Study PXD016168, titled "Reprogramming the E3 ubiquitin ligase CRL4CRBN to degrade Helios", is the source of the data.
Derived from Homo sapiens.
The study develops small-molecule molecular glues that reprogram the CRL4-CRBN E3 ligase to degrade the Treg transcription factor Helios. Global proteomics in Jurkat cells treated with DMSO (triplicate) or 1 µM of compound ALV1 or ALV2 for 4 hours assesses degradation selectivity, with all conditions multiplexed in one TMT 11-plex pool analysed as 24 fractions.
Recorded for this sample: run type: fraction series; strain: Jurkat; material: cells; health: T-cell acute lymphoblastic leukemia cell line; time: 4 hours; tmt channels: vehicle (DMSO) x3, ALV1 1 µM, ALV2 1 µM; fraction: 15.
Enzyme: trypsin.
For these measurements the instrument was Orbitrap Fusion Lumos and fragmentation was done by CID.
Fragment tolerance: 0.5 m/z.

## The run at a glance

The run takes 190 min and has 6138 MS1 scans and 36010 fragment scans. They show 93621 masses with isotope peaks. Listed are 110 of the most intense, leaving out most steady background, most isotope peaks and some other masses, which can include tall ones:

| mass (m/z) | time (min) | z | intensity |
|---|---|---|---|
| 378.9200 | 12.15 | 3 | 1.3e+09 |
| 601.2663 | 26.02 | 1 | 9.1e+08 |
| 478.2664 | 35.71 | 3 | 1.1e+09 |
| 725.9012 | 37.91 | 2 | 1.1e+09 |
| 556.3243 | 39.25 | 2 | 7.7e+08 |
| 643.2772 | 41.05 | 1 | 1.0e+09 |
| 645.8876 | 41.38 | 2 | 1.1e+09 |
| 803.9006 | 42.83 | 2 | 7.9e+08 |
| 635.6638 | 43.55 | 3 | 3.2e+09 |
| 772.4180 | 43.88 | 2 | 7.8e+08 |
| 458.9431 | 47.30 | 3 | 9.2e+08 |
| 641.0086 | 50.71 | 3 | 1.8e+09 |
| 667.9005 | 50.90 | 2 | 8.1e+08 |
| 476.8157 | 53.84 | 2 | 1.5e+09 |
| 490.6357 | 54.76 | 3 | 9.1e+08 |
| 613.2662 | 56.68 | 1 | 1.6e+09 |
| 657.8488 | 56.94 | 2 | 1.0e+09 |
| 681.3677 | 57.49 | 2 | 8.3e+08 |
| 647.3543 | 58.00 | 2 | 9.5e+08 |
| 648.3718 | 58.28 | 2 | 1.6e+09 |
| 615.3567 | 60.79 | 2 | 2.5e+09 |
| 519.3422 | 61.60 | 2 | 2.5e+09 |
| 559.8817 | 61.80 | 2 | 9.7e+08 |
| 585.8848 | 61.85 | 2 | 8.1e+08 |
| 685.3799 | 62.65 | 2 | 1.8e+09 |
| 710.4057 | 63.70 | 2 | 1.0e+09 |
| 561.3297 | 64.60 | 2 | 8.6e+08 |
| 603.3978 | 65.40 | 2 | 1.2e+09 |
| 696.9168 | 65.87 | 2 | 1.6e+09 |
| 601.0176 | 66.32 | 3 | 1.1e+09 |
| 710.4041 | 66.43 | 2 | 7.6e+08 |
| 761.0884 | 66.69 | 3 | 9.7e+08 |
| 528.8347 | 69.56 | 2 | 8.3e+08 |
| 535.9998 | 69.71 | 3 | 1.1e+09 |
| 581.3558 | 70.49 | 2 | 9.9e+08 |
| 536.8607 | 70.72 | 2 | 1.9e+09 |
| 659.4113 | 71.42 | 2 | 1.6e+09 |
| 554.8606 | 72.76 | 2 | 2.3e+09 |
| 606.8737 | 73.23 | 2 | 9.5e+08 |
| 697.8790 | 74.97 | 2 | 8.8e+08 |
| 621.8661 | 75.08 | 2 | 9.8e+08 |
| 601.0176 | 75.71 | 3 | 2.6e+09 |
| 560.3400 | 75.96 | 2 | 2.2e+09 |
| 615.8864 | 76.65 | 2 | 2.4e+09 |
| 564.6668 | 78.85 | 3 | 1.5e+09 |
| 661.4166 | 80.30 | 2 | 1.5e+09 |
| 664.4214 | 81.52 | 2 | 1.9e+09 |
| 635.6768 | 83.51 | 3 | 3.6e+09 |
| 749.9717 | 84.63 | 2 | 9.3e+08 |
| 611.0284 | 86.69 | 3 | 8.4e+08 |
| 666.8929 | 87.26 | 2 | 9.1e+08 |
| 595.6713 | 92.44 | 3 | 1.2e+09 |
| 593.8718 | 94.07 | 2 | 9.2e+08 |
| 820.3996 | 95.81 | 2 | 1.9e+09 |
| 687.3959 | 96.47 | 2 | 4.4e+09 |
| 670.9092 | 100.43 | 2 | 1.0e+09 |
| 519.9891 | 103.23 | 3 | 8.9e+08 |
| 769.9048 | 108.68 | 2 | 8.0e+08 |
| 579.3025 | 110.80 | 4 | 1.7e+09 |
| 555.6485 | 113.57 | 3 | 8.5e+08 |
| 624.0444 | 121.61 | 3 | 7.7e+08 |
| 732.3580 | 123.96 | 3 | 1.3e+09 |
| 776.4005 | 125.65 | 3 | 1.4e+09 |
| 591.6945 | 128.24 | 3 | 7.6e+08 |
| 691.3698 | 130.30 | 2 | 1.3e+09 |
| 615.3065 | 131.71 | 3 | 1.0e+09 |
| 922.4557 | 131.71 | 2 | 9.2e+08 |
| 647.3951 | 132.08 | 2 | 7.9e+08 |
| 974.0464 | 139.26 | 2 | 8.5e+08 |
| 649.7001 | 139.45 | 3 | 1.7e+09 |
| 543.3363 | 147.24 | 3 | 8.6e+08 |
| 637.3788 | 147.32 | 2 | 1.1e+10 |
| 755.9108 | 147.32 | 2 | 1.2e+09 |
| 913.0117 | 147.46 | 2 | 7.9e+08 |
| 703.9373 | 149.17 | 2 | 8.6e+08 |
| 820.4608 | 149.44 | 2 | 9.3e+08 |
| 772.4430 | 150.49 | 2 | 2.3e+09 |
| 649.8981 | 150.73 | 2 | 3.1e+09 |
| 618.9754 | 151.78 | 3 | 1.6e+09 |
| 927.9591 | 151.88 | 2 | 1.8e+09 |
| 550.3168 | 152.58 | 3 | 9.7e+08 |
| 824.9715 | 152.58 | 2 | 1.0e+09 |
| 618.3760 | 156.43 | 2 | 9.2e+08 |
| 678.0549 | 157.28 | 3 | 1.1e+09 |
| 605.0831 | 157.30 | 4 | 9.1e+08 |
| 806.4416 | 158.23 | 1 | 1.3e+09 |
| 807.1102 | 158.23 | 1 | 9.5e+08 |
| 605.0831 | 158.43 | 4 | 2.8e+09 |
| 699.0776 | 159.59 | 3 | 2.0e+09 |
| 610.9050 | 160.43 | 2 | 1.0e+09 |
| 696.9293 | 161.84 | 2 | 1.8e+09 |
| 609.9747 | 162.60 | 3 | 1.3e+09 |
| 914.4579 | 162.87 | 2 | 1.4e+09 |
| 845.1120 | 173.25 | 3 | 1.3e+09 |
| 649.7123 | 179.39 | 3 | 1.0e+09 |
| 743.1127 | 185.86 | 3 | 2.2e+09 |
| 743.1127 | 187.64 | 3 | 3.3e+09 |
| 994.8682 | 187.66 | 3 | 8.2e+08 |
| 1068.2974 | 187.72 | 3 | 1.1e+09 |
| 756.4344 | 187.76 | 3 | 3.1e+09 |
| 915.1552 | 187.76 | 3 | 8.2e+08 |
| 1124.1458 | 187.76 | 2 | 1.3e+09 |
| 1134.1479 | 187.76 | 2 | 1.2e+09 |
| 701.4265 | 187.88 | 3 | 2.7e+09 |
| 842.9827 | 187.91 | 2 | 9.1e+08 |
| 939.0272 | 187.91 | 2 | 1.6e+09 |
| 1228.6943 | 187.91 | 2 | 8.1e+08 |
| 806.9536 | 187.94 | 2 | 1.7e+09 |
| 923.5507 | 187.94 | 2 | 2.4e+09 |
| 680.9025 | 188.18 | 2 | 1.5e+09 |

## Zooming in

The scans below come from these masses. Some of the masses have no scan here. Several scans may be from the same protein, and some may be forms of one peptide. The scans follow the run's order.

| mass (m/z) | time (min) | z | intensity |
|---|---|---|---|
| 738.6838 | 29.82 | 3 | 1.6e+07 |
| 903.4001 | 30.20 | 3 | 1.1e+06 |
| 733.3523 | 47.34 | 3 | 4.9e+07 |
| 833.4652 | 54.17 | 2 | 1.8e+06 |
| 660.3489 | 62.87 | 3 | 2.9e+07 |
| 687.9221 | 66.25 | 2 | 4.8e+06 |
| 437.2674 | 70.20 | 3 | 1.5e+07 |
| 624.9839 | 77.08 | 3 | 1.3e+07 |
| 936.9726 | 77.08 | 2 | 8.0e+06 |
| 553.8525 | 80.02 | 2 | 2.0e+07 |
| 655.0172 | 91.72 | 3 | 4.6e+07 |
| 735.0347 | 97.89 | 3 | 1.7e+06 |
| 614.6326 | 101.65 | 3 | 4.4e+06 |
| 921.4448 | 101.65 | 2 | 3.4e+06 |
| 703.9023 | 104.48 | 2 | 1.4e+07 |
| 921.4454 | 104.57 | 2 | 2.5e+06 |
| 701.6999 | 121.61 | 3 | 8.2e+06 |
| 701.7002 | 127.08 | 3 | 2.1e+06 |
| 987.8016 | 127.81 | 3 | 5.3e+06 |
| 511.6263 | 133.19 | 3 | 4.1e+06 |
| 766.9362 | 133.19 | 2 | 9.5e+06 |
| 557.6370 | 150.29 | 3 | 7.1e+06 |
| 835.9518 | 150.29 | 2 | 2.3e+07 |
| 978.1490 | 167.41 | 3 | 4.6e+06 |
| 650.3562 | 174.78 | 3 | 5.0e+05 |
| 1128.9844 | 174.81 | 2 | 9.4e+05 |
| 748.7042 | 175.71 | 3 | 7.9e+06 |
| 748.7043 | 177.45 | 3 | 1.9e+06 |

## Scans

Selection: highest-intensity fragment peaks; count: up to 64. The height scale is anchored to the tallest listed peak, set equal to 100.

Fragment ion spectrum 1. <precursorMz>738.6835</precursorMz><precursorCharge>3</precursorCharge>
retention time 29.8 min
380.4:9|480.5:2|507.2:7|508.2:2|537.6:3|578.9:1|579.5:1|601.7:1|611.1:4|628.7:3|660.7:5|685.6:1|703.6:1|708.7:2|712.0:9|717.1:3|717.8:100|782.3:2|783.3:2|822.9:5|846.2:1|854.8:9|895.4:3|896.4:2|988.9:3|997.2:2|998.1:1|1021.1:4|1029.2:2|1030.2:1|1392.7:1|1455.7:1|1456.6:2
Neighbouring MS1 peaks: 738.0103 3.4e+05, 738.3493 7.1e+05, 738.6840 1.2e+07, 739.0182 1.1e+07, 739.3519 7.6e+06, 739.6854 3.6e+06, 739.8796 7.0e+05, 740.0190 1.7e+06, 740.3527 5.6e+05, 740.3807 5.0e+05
Match: (tmt)-K(tmt)GDAENM(ox)VLC(cam)DGC(cam)DR
ID confidence: secure
Assigned peaks:
mz,ion
380.4,b3 2+
480.5,b5 2+
507.2,y4
508.2,y4 isotope
537.6,b6 2+
611.1,b7 2+
628.7,y10 2+
660.7,b8 2+
717.1,b9 2+
782.3,y6
854.8,b11 2+
895.4,y7
896.4,y7 isotope
1455.7,y12

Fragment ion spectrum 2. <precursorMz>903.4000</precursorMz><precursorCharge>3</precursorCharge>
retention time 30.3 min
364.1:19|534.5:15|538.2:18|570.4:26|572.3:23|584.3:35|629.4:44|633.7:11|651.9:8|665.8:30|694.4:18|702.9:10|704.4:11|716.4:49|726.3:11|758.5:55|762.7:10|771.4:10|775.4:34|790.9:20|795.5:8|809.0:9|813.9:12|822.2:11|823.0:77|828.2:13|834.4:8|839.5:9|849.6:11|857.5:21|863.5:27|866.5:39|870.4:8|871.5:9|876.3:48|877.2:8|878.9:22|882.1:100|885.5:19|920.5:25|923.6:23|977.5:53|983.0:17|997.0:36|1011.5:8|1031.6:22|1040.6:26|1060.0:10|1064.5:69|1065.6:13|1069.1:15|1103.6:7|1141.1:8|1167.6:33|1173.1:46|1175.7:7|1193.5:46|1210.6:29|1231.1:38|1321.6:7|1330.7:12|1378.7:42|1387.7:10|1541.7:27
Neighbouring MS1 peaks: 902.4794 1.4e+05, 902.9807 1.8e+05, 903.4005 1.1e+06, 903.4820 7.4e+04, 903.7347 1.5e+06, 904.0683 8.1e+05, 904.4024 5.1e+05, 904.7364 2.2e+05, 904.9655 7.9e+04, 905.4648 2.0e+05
Match: (tmt)-Q(-nh3)DHPSSM(ox)GVYGQESGGFSGPGENR
ID confidence: favoured
Assigned peaks:
mz,ion
572.3,y5
584.3,b9 2+
629.4,y6
665.8,b10 2+
694.4,b11 2+
716.4,y7
758.5,b12 2+
771.4,y15 2+
813.9,b13-H2O 2+
823.0,b13 2+
849.6,y17 2+
857.5,b14-H2O 2+
863.5,y8
866.5,b14 2+
920.5,y9
923.6,b16 2+
977.5,y10
997.0,b17 2+
1011.5,b7
1031.6,b18-H2O 2+
1040.6,b18 2+ or a8
1060.0,b19-H2O 2+
1064.5,y11
1065.6,y11 isotope
1069.1,b19 2+
1167.6,b9
1193.5,y12
1210.6,b22 2+
1321.6,y13
1330.7,b10
1378.7,y14
1387.7,b11
1541.7,y15

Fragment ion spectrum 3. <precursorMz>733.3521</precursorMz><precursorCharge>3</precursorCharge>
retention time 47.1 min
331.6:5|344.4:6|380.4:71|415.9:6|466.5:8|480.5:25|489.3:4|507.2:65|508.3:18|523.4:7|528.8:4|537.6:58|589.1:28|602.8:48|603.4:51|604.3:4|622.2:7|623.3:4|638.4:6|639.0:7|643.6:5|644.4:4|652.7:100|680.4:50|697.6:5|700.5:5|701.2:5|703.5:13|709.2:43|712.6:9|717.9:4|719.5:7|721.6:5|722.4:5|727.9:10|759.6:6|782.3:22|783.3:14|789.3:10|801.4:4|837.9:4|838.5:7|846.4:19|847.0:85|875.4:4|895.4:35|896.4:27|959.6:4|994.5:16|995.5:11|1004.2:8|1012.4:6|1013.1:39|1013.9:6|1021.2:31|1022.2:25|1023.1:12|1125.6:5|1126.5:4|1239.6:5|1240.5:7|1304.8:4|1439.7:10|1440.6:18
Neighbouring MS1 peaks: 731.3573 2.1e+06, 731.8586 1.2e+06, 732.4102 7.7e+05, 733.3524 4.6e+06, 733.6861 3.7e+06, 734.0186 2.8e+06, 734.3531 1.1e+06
Relative to scan 1, the neutral mass is about 15.99 Da lighter. Recurring here: scan 1's b3 2+, b5 2+, b6 2+, y4, y6 and y7. Moved by the same mass, divided by the ion's charge: that scan's b7 2+ to 602.8, b8 2+ to 652.7, b9 2+ to 709.2, b11 2+ to 846.4, y12 to 1439.7.
Match: (tmt)-K(tmt)GDAENMVLC(cam)DGC(cam)DR
ID confidence: secure
Assigned peaks:
mz,ion
380.4,b3 2+
415.9,b4 2+
480.5,b5 2+
507.2,y4
508.3,y4 isotope
537.6,b6 2+
602.8,b7 2+
622.2,y5
652.7,b8 2+
709.2,b9 2+
759.6,b3
782.3,y6
783.3,y6 isotope
789.3,b10 2+
846.4,b11 2+
895.4,y7
959.6,b5
994.5,y8
995.5,y8 isotope
1012.4,b14 2+
1125.6,y9
1126.5,y9 isotope
1239.6,y10
1439.7,y12

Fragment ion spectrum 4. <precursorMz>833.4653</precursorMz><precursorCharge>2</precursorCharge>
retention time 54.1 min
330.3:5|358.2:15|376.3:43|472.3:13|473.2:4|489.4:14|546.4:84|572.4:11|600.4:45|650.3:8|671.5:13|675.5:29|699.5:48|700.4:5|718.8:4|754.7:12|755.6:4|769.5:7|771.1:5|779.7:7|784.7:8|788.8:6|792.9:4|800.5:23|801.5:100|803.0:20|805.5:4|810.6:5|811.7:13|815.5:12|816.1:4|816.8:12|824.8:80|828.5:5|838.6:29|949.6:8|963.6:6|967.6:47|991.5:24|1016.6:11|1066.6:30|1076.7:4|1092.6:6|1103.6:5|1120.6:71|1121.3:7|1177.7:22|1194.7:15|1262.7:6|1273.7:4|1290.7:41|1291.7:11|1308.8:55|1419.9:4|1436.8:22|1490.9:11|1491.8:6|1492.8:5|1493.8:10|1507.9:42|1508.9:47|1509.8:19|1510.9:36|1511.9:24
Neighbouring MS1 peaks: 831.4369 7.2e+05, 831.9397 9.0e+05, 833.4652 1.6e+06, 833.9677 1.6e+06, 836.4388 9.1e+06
Match: (tmt)-QNQVEYEGLK(tmt)
ID confidence: secure
Assigned peaks:
mz,ion
330.3,a1
358.2,b1
376.3,y1
472.3,b2
473.2,b2 isotope
489.4,y2
546.4,y3
572.4,a3
600.4,b3
671.5,a4
675.5,y4
699.5,b4
700.4,b4 isotope
800.5,a5
810.6,b5-H2O
824.8,prec-H2O 2+
828.5,b5
838.6,y5
949.6,y6-H2O
963.6,a6
967.6,y6
991.5,b6
1066.6,y7
1092.6,a7
1103.6,b7-NH3
1120.6,b7
1177.7,b8 or y8-NH3
1194.7,y8
1262.7,a9
1273.7,b9-NH3
1290.7,b9
1308.8,y9

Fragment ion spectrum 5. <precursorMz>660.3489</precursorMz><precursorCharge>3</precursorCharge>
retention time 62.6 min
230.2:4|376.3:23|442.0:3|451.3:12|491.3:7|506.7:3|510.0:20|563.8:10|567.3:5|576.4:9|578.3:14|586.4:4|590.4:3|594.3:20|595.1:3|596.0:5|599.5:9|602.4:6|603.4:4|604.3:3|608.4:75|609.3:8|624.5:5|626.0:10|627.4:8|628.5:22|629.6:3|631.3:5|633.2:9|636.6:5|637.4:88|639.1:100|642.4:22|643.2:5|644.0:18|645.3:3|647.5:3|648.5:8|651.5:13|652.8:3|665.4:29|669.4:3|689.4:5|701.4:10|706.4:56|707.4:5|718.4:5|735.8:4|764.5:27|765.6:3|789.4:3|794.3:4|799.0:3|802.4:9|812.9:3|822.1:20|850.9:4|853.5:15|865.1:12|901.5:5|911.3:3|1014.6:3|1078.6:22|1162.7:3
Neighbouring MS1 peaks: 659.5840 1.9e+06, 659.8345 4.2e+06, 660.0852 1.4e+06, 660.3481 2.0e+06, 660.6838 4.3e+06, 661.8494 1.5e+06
Match: (tmt)-TM(ox)LDFPQHVSSDK(tmt)
ID confidence: secure
Assigned peaks:
mz,ion
376.3,y1
451.3,y6 2+
491.3,y2
563.8,y8 2+
578.3,y3
599.5,b8-H2O 2+
608.4,b8 2+
628.5,y9-H2O 2+
637.4,y9 2+
647.5,y4-H2O
665.4,y4
701.4,b10 2+
706.4,b4
707.4,b4 isotope
764.5,y5
765.6,y5 isotope
802.4,b12 2+
853.5,b5
901.5,y6
1078.6,b7

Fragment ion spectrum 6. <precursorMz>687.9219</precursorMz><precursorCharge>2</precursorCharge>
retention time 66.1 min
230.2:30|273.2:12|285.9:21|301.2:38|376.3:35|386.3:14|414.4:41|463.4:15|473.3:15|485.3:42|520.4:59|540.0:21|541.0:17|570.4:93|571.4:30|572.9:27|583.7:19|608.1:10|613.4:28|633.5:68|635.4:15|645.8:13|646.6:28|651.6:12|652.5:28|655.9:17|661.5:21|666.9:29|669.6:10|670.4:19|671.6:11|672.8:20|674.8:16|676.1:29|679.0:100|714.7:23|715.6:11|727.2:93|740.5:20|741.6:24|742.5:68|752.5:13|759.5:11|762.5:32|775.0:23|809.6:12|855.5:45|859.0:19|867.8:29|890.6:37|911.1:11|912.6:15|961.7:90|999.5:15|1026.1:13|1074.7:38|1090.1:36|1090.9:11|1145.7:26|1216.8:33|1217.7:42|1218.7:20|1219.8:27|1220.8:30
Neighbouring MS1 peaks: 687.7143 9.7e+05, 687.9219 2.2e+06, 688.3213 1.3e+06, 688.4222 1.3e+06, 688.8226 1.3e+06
Match: (tmt)-AIAQELGSK(tmt)
ID confidence: secure
Assigned peaks:
mz,ion
273.2,a1
301.2,b1
376.3,y1
386.3,a2
414.4,b2
463.4,y2
485.3,b3
520.4,y3
613.4,b4
633.5,y4
679.0,prec-H2O 2+
742.5,b5
762.5,y5
855.5,b6
890.6,y6
912.6,b7
961.7,y7
999.5,b8
1074.7,y8

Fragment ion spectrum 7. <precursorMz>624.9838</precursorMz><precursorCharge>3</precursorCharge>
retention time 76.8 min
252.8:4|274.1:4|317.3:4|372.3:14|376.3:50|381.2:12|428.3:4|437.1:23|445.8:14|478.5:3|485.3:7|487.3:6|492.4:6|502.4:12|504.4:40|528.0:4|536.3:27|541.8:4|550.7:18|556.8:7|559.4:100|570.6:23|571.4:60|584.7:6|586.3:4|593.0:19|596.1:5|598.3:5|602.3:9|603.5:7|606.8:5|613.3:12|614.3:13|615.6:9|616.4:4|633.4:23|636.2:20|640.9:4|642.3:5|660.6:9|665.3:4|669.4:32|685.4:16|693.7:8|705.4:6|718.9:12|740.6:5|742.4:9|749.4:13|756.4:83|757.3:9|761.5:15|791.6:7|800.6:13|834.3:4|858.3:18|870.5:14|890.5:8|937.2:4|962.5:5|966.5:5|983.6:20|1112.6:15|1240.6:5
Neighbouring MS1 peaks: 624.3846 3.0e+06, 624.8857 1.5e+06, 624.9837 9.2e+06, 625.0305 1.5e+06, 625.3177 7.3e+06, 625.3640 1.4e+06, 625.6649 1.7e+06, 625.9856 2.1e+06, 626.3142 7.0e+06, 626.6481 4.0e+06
Match: LC(cam)YVGYNIEQEQK(tmt)
ID confidence: secure
Assigned peaks:
mz,ion
252.8,y2 2+
274.1,b2
317.3,y3 2+
376.3,y1
381.2,y4 2+
437.1,b3
445.8,y5 2+
487.3,y2-NH3
492.4,b8 2+
502.4,y6 2+
504.4,y2
536.3,b4
556.8,b9 2+
559.4,y7 2+
633.4,y3
640.9,y8 2+
660.6,y9-H2O 2+
669.4,y9 2+
685.4,b11 2+
718.9,y10 2+
740.6,b12-H2O 2+
749.4,b12 2+
756.4,b6
757.3,b6 isotope
761.5,y4
800.6,y11 2+
870.5,b7
890.5,y5
966.5,b8-NH3
983.6,b8
1112.6,b9
1240.6,b10

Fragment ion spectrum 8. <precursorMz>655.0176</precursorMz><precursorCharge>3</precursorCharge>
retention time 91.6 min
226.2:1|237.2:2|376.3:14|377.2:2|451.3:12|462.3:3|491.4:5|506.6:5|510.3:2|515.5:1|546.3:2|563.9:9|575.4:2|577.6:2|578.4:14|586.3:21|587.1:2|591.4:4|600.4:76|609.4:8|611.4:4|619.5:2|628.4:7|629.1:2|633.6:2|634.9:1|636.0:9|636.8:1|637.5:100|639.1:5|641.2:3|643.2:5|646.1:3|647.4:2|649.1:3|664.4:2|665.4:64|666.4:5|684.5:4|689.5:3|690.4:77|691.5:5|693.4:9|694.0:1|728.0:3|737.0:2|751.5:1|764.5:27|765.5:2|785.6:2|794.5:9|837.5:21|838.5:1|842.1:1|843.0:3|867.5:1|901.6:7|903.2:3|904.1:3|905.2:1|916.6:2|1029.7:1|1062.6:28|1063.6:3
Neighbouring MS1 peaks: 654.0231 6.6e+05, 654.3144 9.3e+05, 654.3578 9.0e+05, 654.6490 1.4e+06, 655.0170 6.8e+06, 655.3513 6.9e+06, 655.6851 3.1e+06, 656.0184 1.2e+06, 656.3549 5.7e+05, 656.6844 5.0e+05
Compared with scan 5, this peptide measures about 15.99 Da lighter. Shared peaks include that scan's y2, y3, y4, y5, y6, y6 2+, y8 2+ and y9 2+. Shifted by that mass, divided by the ion's charge: that scan's b4 to 690.4, b5 to 837.5, b7 to 1062.6, b8 2+ to 600.4, b10 2+ to 693.4.
Match: (tmt)-TMLDFPQHVSSDK(tmt)
ID confidence: secure
Assigned peaks:
mz,ion
376.3,y1
377.2,y1 isotope
451.3,y6 2+
462.3,b2
491.4,y2
563.9,y8 2+
575.4,b3
578.4,y3
591.4,b8-H2O 2+
600.4,b8 2+
628.4,y9-H2O 2+
637.5,y9 2+
647.4,y4-H2O
665.4,y4
666.4,y4 isotope
684.5,b10-H2O 2+
690.4,b4
691.5,b4 isotope
693.4,b10 2+
728.0,b11-H2O 2+
764.5,y5
765.5,y5 isotope
794.5,b12 2+
837.5,b5
838.5,b5 isotope
901.6,y6
916.6,b6-H2O
1062.6,b7
1063.6,b7 isotope

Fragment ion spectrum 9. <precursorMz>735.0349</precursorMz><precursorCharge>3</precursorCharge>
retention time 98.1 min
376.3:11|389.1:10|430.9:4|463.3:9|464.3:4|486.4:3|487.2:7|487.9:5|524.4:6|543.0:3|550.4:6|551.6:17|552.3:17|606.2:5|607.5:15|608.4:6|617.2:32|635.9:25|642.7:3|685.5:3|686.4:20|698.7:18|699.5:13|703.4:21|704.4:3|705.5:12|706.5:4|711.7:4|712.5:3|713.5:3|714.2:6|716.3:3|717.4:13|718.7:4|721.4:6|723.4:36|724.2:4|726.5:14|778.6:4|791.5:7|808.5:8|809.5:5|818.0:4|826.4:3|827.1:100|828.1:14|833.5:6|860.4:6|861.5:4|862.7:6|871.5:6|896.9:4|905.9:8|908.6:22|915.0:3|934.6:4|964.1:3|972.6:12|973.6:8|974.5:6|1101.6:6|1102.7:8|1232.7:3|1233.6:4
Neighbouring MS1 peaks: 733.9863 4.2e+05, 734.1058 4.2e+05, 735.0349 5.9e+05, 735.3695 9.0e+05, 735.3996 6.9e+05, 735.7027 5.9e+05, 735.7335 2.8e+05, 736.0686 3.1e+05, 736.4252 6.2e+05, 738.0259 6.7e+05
Match: (tmt)-QGAENMIQMYSNGSSK(tmt)
ID confidence: secure
Assigned peaks:
mz,ion
376.3,y1
463.3,y2
550.4,y3
551.6,b8 2+
552.3,y8 2+
607.5,y4
608.4,y4 isotope
617.2,b9 2+
698.7,b10 2+
703.4,y5-H2O
721.4,y5
791.5,y6-NH3
808.5,y6
809.5,y6 isotope
827.1,b13 2+
860.4,b6
861.5,b6 isotope
1101.6,b8
1102.7,y8
1232.7,b9

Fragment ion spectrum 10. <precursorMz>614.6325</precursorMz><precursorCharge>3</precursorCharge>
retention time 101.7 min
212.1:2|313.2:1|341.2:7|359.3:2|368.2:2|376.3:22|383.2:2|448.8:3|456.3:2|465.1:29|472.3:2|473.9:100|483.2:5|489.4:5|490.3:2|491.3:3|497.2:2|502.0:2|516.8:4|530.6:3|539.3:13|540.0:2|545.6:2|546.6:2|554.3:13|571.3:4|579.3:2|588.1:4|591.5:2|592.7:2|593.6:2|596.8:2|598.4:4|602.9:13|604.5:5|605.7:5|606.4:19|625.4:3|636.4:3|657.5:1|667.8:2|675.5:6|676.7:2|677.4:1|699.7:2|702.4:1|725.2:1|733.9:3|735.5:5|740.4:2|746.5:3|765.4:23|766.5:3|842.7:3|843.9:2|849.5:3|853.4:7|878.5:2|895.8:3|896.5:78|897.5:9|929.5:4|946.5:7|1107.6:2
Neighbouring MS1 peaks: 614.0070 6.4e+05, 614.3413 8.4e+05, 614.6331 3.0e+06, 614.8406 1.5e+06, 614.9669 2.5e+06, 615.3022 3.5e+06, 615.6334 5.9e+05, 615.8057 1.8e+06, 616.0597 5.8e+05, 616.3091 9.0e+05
Match: (tmt)-C(cam)VFEMPNEN(deam)DK(tmt)
ID confidence: probable
Assigned peaks:
mz,ion
376.3,y1
448.8,b5 2+
465.1,y6-H2O 2+
473.9,y6 2+
489.4,b2
490.3,b2 isotope
491.3,y2
497.2,b6 2+
539.3,y7 2+
554.3,b7 2+
606.4,y3
636.4,b3
733.9,b10 2+
735.5,y4
765.4,b4
766.5,b4 isotope
849.5,y5
878.5,b5-H2O
896.5,b5
897.5,b5 isotope
929.5,y6-NH3
946.5,y6
1107.6,b7

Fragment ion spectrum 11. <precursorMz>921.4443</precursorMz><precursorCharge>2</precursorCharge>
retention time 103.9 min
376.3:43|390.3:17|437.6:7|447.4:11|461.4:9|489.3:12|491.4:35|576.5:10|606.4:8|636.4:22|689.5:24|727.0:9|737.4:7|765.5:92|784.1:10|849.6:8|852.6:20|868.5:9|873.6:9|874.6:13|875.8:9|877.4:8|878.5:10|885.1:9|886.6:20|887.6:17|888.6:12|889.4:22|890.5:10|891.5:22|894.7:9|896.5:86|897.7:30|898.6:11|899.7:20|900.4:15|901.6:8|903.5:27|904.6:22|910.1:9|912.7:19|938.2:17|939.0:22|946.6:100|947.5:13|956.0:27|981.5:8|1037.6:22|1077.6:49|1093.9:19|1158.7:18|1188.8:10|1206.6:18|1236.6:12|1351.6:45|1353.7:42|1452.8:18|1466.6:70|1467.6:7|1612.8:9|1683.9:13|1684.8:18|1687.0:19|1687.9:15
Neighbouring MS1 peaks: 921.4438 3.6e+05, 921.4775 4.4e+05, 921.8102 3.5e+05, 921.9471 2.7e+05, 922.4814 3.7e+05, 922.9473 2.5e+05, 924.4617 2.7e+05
The same neutral mass as scan 10, in a different charge state, but 2 min later. The peaks in common include scan 10's b3, b4, b5, y1, y2, y3, y5 and y6.
Match: (tmt)-C(cam)VFEMPNEN(deam)DK(tmt)
ID confidence: secure
Assigned peaks:
mz,ion
376.3,y1
390.3,b1
461.4,a2
489.3,b2
491.4,y2
606.4,y3
636.4,b3
727.0,y10 2+
737.4,a4
765.5,b4
849.6,y5
868.5,a5
878.5,b5-H2O
896.5,b5
912.7,prec-H2O 2+
946.6,y6
947.5,y6 isotope
1077.6,y7
1206.6,y8
1236.6,b8
1351.6,b9
1353.7,y9
1452.8,y10
1466.6,b10
1467.6,b10 isotope

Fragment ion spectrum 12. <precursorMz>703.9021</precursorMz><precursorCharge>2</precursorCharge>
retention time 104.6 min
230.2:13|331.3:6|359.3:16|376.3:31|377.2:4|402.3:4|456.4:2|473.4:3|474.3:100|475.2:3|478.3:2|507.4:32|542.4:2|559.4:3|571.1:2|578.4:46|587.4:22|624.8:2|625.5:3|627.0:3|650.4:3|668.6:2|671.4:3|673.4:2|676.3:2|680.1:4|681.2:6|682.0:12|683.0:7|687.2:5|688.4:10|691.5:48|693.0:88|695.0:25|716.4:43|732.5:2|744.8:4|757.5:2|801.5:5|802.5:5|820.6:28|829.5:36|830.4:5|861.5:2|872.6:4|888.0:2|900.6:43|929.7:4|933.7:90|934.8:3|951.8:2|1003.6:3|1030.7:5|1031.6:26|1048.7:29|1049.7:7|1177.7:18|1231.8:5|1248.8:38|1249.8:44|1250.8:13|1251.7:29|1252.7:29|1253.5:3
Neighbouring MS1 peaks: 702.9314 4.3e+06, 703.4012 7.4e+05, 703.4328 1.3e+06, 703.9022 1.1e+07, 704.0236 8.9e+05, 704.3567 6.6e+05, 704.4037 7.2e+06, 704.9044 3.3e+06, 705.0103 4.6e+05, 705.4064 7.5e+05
Match: (tmt)-EDLELAMK(tmt)
ID confidence: secure
Assigned peaks:
mz,ion
331.3,a1
359.3,b1
376.3,y1
377.2,y1 isotope
456.4,b2-H2O
474.3,b2
475.2,b2 isotope
507.4,y2
559.4,a3
578.4,y3
587.4,b3
688.4,a4
691.5,y4
695.0,prec-H2O 2+
716.4,b4
801.5,a5
802.5,y5-H2O
820.6,y5
829.5,b5
830.4,b5 isotope
872.6,a6
900.6,b6
933.7,y6
934.8,y6 isotope
1003.6,a7
1030.7,y7-H2O
1031.6,b7
1048.7,y7
1049.7,y7 isotope

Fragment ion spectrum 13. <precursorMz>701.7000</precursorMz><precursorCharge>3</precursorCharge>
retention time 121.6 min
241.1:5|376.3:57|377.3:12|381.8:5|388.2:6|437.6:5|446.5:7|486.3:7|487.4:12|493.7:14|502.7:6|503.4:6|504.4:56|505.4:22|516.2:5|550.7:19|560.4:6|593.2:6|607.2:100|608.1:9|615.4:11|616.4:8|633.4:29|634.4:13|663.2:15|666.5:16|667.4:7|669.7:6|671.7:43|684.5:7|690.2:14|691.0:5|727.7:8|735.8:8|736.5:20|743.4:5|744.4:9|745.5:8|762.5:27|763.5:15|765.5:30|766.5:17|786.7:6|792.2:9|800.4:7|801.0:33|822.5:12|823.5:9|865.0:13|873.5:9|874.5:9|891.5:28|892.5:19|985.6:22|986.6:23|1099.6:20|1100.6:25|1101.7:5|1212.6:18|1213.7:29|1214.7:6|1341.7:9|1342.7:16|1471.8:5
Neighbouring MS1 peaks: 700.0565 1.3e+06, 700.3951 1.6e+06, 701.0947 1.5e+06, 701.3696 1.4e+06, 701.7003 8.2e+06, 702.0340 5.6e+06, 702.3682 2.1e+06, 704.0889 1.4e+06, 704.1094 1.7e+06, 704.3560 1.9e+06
Against scan 7, this peptide measures about 230.15 Da heavier. Shared peaks include that scan's y1, y2, y3, y6 2+ and y11 2+. Moved by the same mass, divided by the ion's charge: that scan's b8 2+ to 607.2, b9 2+ to 671.7, b11 2+ to 800.4.
Match: (tmt)-LC(cam)YVGYNIEQ(deam)EQK(tmt)
ID confidence: probable
Assigned peaks:
mz,ion
376.3,y1
377.3,y1 isotope
381.8,y4 2+
446.5,y5 2+
487.4,y2-NH3
502.7,y6 2+
503.4,b2
504.4,y2
505.4,y2 isotope
607.2,b8 2+
615.4,y3-H2O
633.4,y3
634.4,y3 isotope
666.5,b3
667.4,b3 isotope
671.7,b9 2+
735.8,b10 2+
744.4,y4-H2O
762.5,y4
763.5,y4 isotope
765.5,b4
766.5,b4 isotope
800.4,b11 2+
801.0,y11 2+
822.5,b5
873.5,y5-H2O
874.5,y5-NH3
891.5,y5
892.5,y5 isotope
985.6,b6
986.6,y6-H2O
1099.6,b7
1100.6,y7-H2O
1101.7,y7-H2O isotope
1212.6,b8
1341.7,b9

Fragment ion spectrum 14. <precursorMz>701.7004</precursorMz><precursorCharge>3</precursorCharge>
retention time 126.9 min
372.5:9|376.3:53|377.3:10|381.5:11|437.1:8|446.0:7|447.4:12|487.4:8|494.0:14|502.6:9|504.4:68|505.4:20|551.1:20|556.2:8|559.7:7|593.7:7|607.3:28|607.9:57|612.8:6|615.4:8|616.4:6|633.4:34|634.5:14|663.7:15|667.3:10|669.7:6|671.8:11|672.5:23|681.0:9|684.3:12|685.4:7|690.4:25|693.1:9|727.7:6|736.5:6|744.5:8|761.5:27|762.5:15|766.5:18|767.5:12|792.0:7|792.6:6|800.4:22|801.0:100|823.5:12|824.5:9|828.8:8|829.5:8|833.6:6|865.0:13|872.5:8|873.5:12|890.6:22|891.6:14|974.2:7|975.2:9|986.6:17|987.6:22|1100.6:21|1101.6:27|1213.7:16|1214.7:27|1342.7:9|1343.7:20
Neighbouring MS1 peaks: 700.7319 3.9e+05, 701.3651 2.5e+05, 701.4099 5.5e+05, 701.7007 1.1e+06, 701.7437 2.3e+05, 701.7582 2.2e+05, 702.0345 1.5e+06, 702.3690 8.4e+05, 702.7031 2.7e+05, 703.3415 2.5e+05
Match: unassigned

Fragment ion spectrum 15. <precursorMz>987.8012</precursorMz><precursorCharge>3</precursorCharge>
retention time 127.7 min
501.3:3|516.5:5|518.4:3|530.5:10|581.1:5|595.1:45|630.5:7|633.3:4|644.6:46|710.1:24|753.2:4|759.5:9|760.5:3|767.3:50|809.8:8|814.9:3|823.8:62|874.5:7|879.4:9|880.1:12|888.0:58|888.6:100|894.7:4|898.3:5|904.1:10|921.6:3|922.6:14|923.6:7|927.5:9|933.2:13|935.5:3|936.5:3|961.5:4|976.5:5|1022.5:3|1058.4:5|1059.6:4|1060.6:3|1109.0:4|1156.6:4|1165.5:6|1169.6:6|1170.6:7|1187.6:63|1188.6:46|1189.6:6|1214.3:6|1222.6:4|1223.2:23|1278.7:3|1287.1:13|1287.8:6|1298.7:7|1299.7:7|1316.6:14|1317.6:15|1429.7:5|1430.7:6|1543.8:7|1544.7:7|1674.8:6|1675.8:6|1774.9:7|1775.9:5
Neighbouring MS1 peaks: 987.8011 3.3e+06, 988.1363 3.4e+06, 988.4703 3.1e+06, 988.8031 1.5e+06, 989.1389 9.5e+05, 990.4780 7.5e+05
Match: (tmt)-VSNTQYHEVMNLEPENTLDQHSF
ID confidence: secure
Assigned peaks:
mz,ion
501.3,y4-NH3
518.4,y4
530.5,b3 or b7 2+
595.1,b8 2+
633.3,y5
644.6,b9 2+
710.1,b10 2+
759.5,b5
760.5,b5 isotope
767.3,b11 2+
823.8,b12 2+
904.1,b21 3+
922.6,b6
923.6,b6 isotope
927.5,b14-H2O 2+ or b22-NH3 3+
933.2,b22 3+
961.5,y8
1058.4,b16 2+
1169.6,y10-H2O
1187.6,y10
1222.6,b19 2+
1287.1,b20 2+
1287.8,b9
1298.7,y11-H2O
1299.7,y11-H2O isotope
1316.6,y11
1429.7,y12
1430.7,y12 isotope
1543.8,y13
1544.7,y13 isotope
1674.8,y14
1675.8,y14 isotope
1774.9,b13
1775.9,b13 isotope

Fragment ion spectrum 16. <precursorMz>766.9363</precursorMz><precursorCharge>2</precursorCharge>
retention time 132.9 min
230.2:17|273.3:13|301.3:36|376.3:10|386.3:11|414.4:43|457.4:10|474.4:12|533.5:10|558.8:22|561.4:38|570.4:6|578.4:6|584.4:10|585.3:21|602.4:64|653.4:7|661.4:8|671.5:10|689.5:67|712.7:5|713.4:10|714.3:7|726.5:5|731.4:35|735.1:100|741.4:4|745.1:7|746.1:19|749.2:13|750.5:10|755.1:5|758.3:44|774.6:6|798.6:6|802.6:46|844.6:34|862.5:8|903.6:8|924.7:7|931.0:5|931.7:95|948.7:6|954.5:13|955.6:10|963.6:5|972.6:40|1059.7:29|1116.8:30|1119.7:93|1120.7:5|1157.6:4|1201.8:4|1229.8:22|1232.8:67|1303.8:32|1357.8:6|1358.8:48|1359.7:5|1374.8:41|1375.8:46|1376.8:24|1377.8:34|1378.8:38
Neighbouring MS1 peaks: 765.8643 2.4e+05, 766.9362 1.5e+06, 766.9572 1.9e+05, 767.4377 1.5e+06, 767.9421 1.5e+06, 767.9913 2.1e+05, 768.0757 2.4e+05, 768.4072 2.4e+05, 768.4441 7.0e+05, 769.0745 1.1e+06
Match: (tmt)-ALFQIEQGIER
ID confidence: secure
Assigned peaks:
mz,ion
273.3,a1
301.3,b1
386.3,a2
414.4,b2
457.4,y4-NH3
474.4,y4
533.5,a3
561.4,b3
584.4,y5-H2O
585.3,y5-NH3
602.4,y5
661.4,a4
671.5,b4-H2O
689.5,b4
713.4,y6-H2O
731.4,y6
758.3,prec-H2O 2+
774.6,a5
802.6,b5
844.6,y7
903.6,a6
931.7,b6
954.5,y8-H2O
972.6,y8
1059.7,b7
1116.8,b8
1119.7,y9
1120.7,y9 isotope
1201.8,a9
1229.8,b9
1232.8,y10
1358.8,b10
1359.7,b10 isotope

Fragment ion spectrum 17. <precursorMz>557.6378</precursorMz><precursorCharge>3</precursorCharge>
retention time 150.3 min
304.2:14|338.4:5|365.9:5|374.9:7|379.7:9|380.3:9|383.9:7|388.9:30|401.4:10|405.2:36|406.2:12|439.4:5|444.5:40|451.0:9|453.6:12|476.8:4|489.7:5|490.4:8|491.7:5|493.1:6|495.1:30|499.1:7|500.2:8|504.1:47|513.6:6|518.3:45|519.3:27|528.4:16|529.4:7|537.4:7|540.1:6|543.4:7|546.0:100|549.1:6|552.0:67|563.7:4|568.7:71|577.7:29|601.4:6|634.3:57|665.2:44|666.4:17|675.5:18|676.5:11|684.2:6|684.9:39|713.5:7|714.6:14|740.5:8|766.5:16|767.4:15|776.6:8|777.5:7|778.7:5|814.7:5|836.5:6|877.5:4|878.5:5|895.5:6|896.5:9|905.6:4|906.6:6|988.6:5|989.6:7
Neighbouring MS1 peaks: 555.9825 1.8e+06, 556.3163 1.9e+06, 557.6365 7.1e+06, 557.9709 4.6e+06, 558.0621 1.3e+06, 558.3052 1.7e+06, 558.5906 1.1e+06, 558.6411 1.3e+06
Match: (tmt)-AVQFTETFLTER
ID confidence: secure
Assigned peaks:
mz,ion
304.2,y2
383.9,y6 2+
388.9,b5 2+
405.2,y3
406.2,y3 isotope
444.5,b6-H2O 2+
453.6,b6 2+
495.1,b7-H2O 2+
504.1,b7 2+
518.3,y4
528.4,b3
529.4,b3 isotope
552.0,prec-H2O 3+
577.7,b8 2+
634.3,b9 2+
665.2,y5
666.4,y5 isotope
675.5,b4 or b10-H2O 2+
766.5,y6
776.6,b5
895.5,y7
905.6,b6
988.6,b7-H2O

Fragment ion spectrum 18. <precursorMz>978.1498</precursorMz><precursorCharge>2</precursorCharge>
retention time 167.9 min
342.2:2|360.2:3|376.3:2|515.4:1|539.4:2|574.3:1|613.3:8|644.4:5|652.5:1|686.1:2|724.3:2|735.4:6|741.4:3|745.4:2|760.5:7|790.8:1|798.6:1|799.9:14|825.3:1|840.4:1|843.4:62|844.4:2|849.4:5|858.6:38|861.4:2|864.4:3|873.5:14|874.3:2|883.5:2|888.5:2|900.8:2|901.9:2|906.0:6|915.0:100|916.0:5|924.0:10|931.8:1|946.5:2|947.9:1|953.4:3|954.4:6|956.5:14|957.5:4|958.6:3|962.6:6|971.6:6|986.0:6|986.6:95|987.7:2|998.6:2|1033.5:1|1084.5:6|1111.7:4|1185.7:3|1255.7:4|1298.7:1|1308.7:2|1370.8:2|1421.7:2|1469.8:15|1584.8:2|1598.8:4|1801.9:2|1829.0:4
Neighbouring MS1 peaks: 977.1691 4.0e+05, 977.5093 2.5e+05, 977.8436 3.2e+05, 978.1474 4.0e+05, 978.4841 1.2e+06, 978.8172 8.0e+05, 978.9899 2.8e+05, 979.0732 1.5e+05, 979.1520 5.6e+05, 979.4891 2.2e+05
Match: unidentified

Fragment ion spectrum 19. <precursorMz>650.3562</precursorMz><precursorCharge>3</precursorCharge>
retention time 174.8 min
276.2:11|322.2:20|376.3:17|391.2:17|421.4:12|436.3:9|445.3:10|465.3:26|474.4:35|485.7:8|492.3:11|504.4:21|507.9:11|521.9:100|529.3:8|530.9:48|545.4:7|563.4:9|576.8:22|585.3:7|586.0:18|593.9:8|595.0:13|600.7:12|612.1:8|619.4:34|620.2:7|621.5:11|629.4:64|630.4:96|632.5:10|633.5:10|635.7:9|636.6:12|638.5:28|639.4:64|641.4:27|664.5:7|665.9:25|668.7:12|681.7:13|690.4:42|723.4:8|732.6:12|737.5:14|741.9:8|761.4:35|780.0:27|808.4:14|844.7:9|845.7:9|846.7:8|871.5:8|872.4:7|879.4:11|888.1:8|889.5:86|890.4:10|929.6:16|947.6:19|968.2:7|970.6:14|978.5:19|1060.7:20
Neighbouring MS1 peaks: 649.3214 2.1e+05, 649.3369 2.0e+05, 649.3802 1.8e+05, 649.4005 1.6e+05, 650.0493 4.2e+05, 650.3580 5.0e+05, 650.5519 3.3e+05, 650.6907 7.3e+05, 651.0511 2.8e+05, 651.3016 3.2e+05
Match: (tmt)-ELLFNTIQAADIDTR
ID confidence: secure
Assigned peaks:
mz,ion
276.2,y2
391.2,y3
445.3,y8 2+
474.4,b6 2+
504.4,y4
521.9,b7-H2O 2+
530.9,b7 2+
585.3,b3
586.0,b8-H2O 2+
595.0,b8 2+
619.4,y5
620.2,y5 isotope
621.5,b9-H2O 2+
630.4,b9 2+
665.9,b10 2+
690.4,y6
723.4,b11 2+
732.6,b4
761.4,y7
780.0,b12 2+
871.5,y8-H2O
888.1,b14 2+
889.5,y8
890.4,y8 isotope
929.6,b6-H2O
947.6,b6
1060.7,b7

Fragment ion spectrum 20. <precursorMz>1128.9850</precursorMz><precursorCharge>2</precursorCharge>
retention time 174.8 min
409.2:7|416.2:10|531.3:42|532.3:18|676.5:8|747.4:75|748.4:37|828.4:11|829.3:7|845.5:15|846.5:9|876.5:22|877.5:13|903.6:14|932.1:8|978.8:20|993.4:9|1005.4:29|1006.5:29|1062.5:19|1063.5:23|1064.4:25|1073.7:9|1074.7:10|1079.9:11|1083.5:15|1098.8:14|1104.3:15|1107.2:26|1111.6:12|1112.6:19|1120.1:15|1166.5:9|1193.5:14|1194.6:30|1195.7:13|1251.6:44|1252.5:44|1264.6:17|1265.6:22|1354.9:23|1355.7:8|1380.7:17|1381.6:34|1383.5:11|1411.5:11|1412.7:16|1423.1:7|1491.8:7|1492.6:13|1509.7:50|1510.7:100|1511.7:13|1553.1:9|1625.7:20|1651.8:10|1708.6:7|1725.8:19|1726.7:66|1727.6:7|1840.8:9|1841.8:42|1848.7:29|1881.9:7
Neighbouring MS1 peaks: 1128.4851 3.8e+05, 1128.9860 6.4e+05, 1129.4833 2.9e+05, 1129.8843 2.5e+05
Match: (tmt)-WDTDEEGMAFC(cam)FEYAR selected as M+1
ID confidence: secure
Assigned peaks:
mz,ion
409.2,y3
416.2,b1
531.3,b2
532.3,b2 isotope
747.4,b4
748.4,b4 isotope
828.4,y6-NH3
829.3,y6-NH3 isotope
845.5,y6
846.5,y6 isotope
876.5,b5
877.5,b5 isotope
1005.4,b6
1062.5,b7
1063.5,y8
1193.5,b8
1194.6,y9
1195.7,y9 isotope
1251.6,y10
1252.5,y10 isotope
1264.6,b9
1380.7,y11
1491.8,y12-H2O
1492.6,y12-NH3
1509.7,y12
1708.6,y14-NH3
1725.8,y14
1840.8,y15

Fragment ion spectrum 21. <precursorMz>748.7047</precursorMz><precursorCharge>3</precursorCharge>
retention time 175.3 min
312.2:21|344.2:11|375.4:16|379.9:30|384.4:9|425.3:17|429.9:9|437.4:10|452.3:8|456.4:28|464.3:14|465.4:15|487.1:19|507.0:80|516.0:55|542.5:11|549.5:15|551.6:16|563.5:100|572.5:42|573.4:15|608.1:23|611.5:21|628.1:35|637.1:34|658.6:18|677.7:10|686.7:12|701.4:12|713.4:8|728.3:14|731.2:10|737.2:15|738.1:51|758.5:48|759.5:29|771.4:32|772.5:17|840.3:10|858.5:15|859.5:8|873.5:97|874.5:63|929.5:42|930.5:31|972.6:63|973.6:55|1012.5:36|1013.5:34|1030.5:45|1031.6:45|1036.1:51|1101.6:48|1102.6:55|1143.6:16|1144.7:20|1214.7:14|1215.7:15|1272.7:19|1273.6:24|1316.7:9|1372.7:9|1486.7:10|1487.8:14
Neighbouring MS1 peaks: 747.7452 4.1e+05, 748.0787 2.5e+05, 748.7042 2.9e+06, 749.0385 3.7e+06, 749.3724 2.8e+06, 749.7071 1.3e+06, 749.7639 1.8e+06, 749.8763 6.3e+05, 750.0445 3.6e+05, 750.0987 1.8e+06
Match: (tmt)-SFFC(cam)SATLEVDGEFLHR
ID confidence: secure
Assigned peaks:
mz,ion
312.2,y2
379.9,y6 2+
425.3,y3
429.9,b5 2+
437.4,y7 2+
464.3,b2
465.4,b6 2+
487.1,y8 2+
542.5,y9-H2O 2+
551.6,y9 2+
563.5,b8-H2O 2+
572.5,y4 or b8 2+
608.1,y10 2+
611.5,b3
628.1,b9-H2O 2+
637.1,b9 2+
658.6,y11 2+
686.7,b10 2+
701.4,y5
758.5,y6
759.5,y6 isotope
771.4,b4
858.5,b5
859.5,b5 isotope
873.5,y7
874.5,y7 isotope
929.5,b6
930.5,b6 isotope
972.6,y8
1012.5,b7-H2O
1030.5,b7
1101.6,y9
1143.6,b8
1214.7,y10
1272.7,b9
1486.7,b11

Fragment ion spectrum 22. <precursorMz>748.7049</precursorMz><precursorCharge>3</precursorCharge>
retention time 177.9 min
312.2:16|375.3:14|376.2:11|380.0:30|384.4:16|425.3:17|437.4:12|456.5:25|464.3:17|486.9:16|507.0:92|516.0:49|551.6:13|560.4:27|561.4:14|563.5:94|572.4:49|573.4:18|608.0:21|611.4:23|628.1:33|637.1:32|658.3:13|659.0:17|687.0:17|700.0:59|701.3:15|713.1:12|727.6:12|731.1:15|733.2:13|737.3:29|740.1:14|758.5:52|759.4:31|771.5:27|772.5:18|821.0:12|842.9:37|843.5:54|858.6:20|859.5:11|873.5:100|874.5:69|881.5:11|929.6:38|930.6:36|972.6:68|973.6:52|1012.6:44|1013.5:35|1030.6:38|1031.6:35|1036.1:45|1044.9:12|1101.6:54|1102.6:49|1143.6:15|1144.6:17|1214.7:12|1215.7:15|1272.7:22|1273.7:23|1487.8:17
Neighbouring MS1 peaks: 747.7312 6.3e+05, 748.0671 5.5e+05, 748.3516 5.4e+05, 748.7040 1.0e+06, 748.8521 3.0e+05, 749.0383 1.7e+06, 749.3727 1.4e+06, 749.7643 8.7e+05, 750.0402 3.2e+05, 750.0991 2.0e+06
The same precursor as scan 21, but 3 min later. The peaks in common include that scan's y7 2+, y8, y8 2+, y9, y9 2+, y10, y10 2+ and y11 2+.
Match: (tmt)-SFFC(cam)SATLEVDGEFLHR
ID confidence: secure
Assigned peaks:
mz,ion
312.2,y2
380.0,y6 2+
425.3,y3
437.4,y7 2+
464.3,b2
486.9,y8 2+
551.6,y9 2+
563.5,b8-H2O 2+
572.4,y4
573.4,y4 isotope
608.0,y10 2+
611.4,b3
628.1,b9-H2O 2+
637.1,b9 2+
658.3,y11 2+
737.3,y13 2+
758.5,y6
759.4,y6 isotope
771.5,b4
858.6,b5
859.5,b5 isotope
873.5,y7
874.5,y7 isotope
929.6,b6
972.6,y8
973.6,y8 isotope
1012.6,b7-H2O
1013.5,b7-H2O isotope
1030.6,b7
1101.6,y9
1143.6,b8
1214.7,y10
1272.7,b9

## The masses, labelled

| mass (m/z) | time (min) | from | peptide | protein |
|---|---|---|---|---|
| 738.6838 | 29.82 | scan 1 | (tmt)-K(tmt)GDAENM(ox)VLC(cam)DGC(cam)DR | BAZ1A |
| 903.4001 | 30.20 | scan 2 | (tmt)-Q(-nh3)DHPSSM(ox)GVYGQESGGFSGPGENR (uncertain) | EWSR1, if the peptide is right |
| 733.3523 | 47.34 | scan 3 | (tmt)-K(tmt)GDAENMVLC(cam)DGC(cam)DR | BAZ1A |
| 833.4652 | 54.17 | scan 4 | (tmt)-QNQVEYEGLK(tmt) | BICD1 |
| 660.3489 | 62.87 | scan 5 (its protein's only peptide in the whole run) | (tmt)-TM(ox)LDFPQHVSSDK(tmt) | NLN (rests on one peptide) |
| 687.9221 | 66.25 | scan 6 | (tmt)-AIAQELGSK(tmt) | RUVBL1 |
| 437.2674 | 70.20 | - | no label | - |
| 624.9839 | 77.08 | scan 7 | LC(cam)YVGYNIEQEQK(tmt) | ACTR2 |
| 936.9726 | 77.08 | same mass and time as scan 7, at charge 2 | LC(cam)YVGYNIEQEQK(tmt) | ACTR2 |
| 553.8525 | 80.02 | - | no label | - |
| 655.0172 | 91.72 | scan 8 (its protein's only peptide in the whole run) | (tmt)-TMLDFPQHVSSDK(tmt) | NLN (rests on one peptide) |
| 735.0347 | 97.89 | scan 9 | (tmt)-QGAENMIQMYSNGSSK(tmt) | PKN2 |
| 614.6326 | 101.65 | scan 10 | (tmt)-C(cam)VFEMPNEN(deam)DK(tmt) | VAPA |
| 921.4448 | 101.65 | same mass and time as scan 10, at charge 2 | (tmt)-C(cam)VFEMPNEN(deam)DK(tmt) | VAPA |
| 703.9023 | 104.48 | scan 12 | (tmt)-EDLELAMK(tmt) | STK10 |
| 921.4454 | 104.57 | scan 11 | (tmt)-C(cam)VFEMPNEN(deam)DK(tmt) | VAPA |
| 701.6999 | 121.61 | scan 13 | (tmt)-LC(cam)YVGYNIEQ(deam)EQK(tmt) | ACTR2 |
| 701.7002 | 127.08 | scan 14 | no label | - |
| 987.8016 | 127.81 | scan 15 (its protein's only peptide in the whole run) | (tmt)-VSNTQYHEVMNLEPENTLDQHSF | ZW10 (rests on one peptide) |
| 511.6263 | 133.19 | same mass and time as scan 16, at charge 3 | (tmt)-ALFQIEQGIER | BAZ1A |
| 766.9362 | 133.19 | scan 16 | (tmt)-ALFQIEQGIER | BAZ1A |
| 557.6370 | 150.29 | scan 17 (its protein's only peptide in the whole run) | (tmt)-AVQFTETFLTER | TRPC4AP (rests on one peptide) |
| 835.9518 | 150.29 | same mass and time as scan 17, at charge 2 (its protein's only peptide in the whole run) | (tmt)-AVQFTETFLTER | TRPC4AP (rests on one peptide) |
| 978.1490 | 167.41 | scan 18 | no label | - |
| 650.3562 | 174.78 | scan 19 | (tmt)-ELLFNTIQAADIDTR | ACTR2 |
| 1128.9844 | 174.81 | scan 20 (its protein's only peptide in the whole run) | (tmt)-WDTDEEGMAFC(cam)FEYAR selected as M+1 | SNX27 (rests on one peptide) |
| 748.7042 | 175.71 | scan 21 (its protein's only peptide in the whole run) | (tmt)-SFFC(cam)SATLEVDGEFLHR | ICAM3 (rests on one peptide) |
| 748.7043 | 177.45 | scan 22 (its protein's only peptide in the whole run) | (tmt)-SFFC(cam)SATLEVDGEFLHR | ICAM3 (rests on one peptide) |

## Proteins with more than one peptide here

- Scans 1, 3 and 16: 2 peptides of Bromodomain adjacent to zinc finger domain protein 1A (BAZ1A, Q9NRL2). These scans cover residues 1083-1093 and 1157-1171 of its 1556 residues.
- Scans 7, 13 and 19: 2 peptides of Actin-related protein 2 (ACTR2, P61160). These scans cover residues 220-232 and 280-294 of its 394 residues.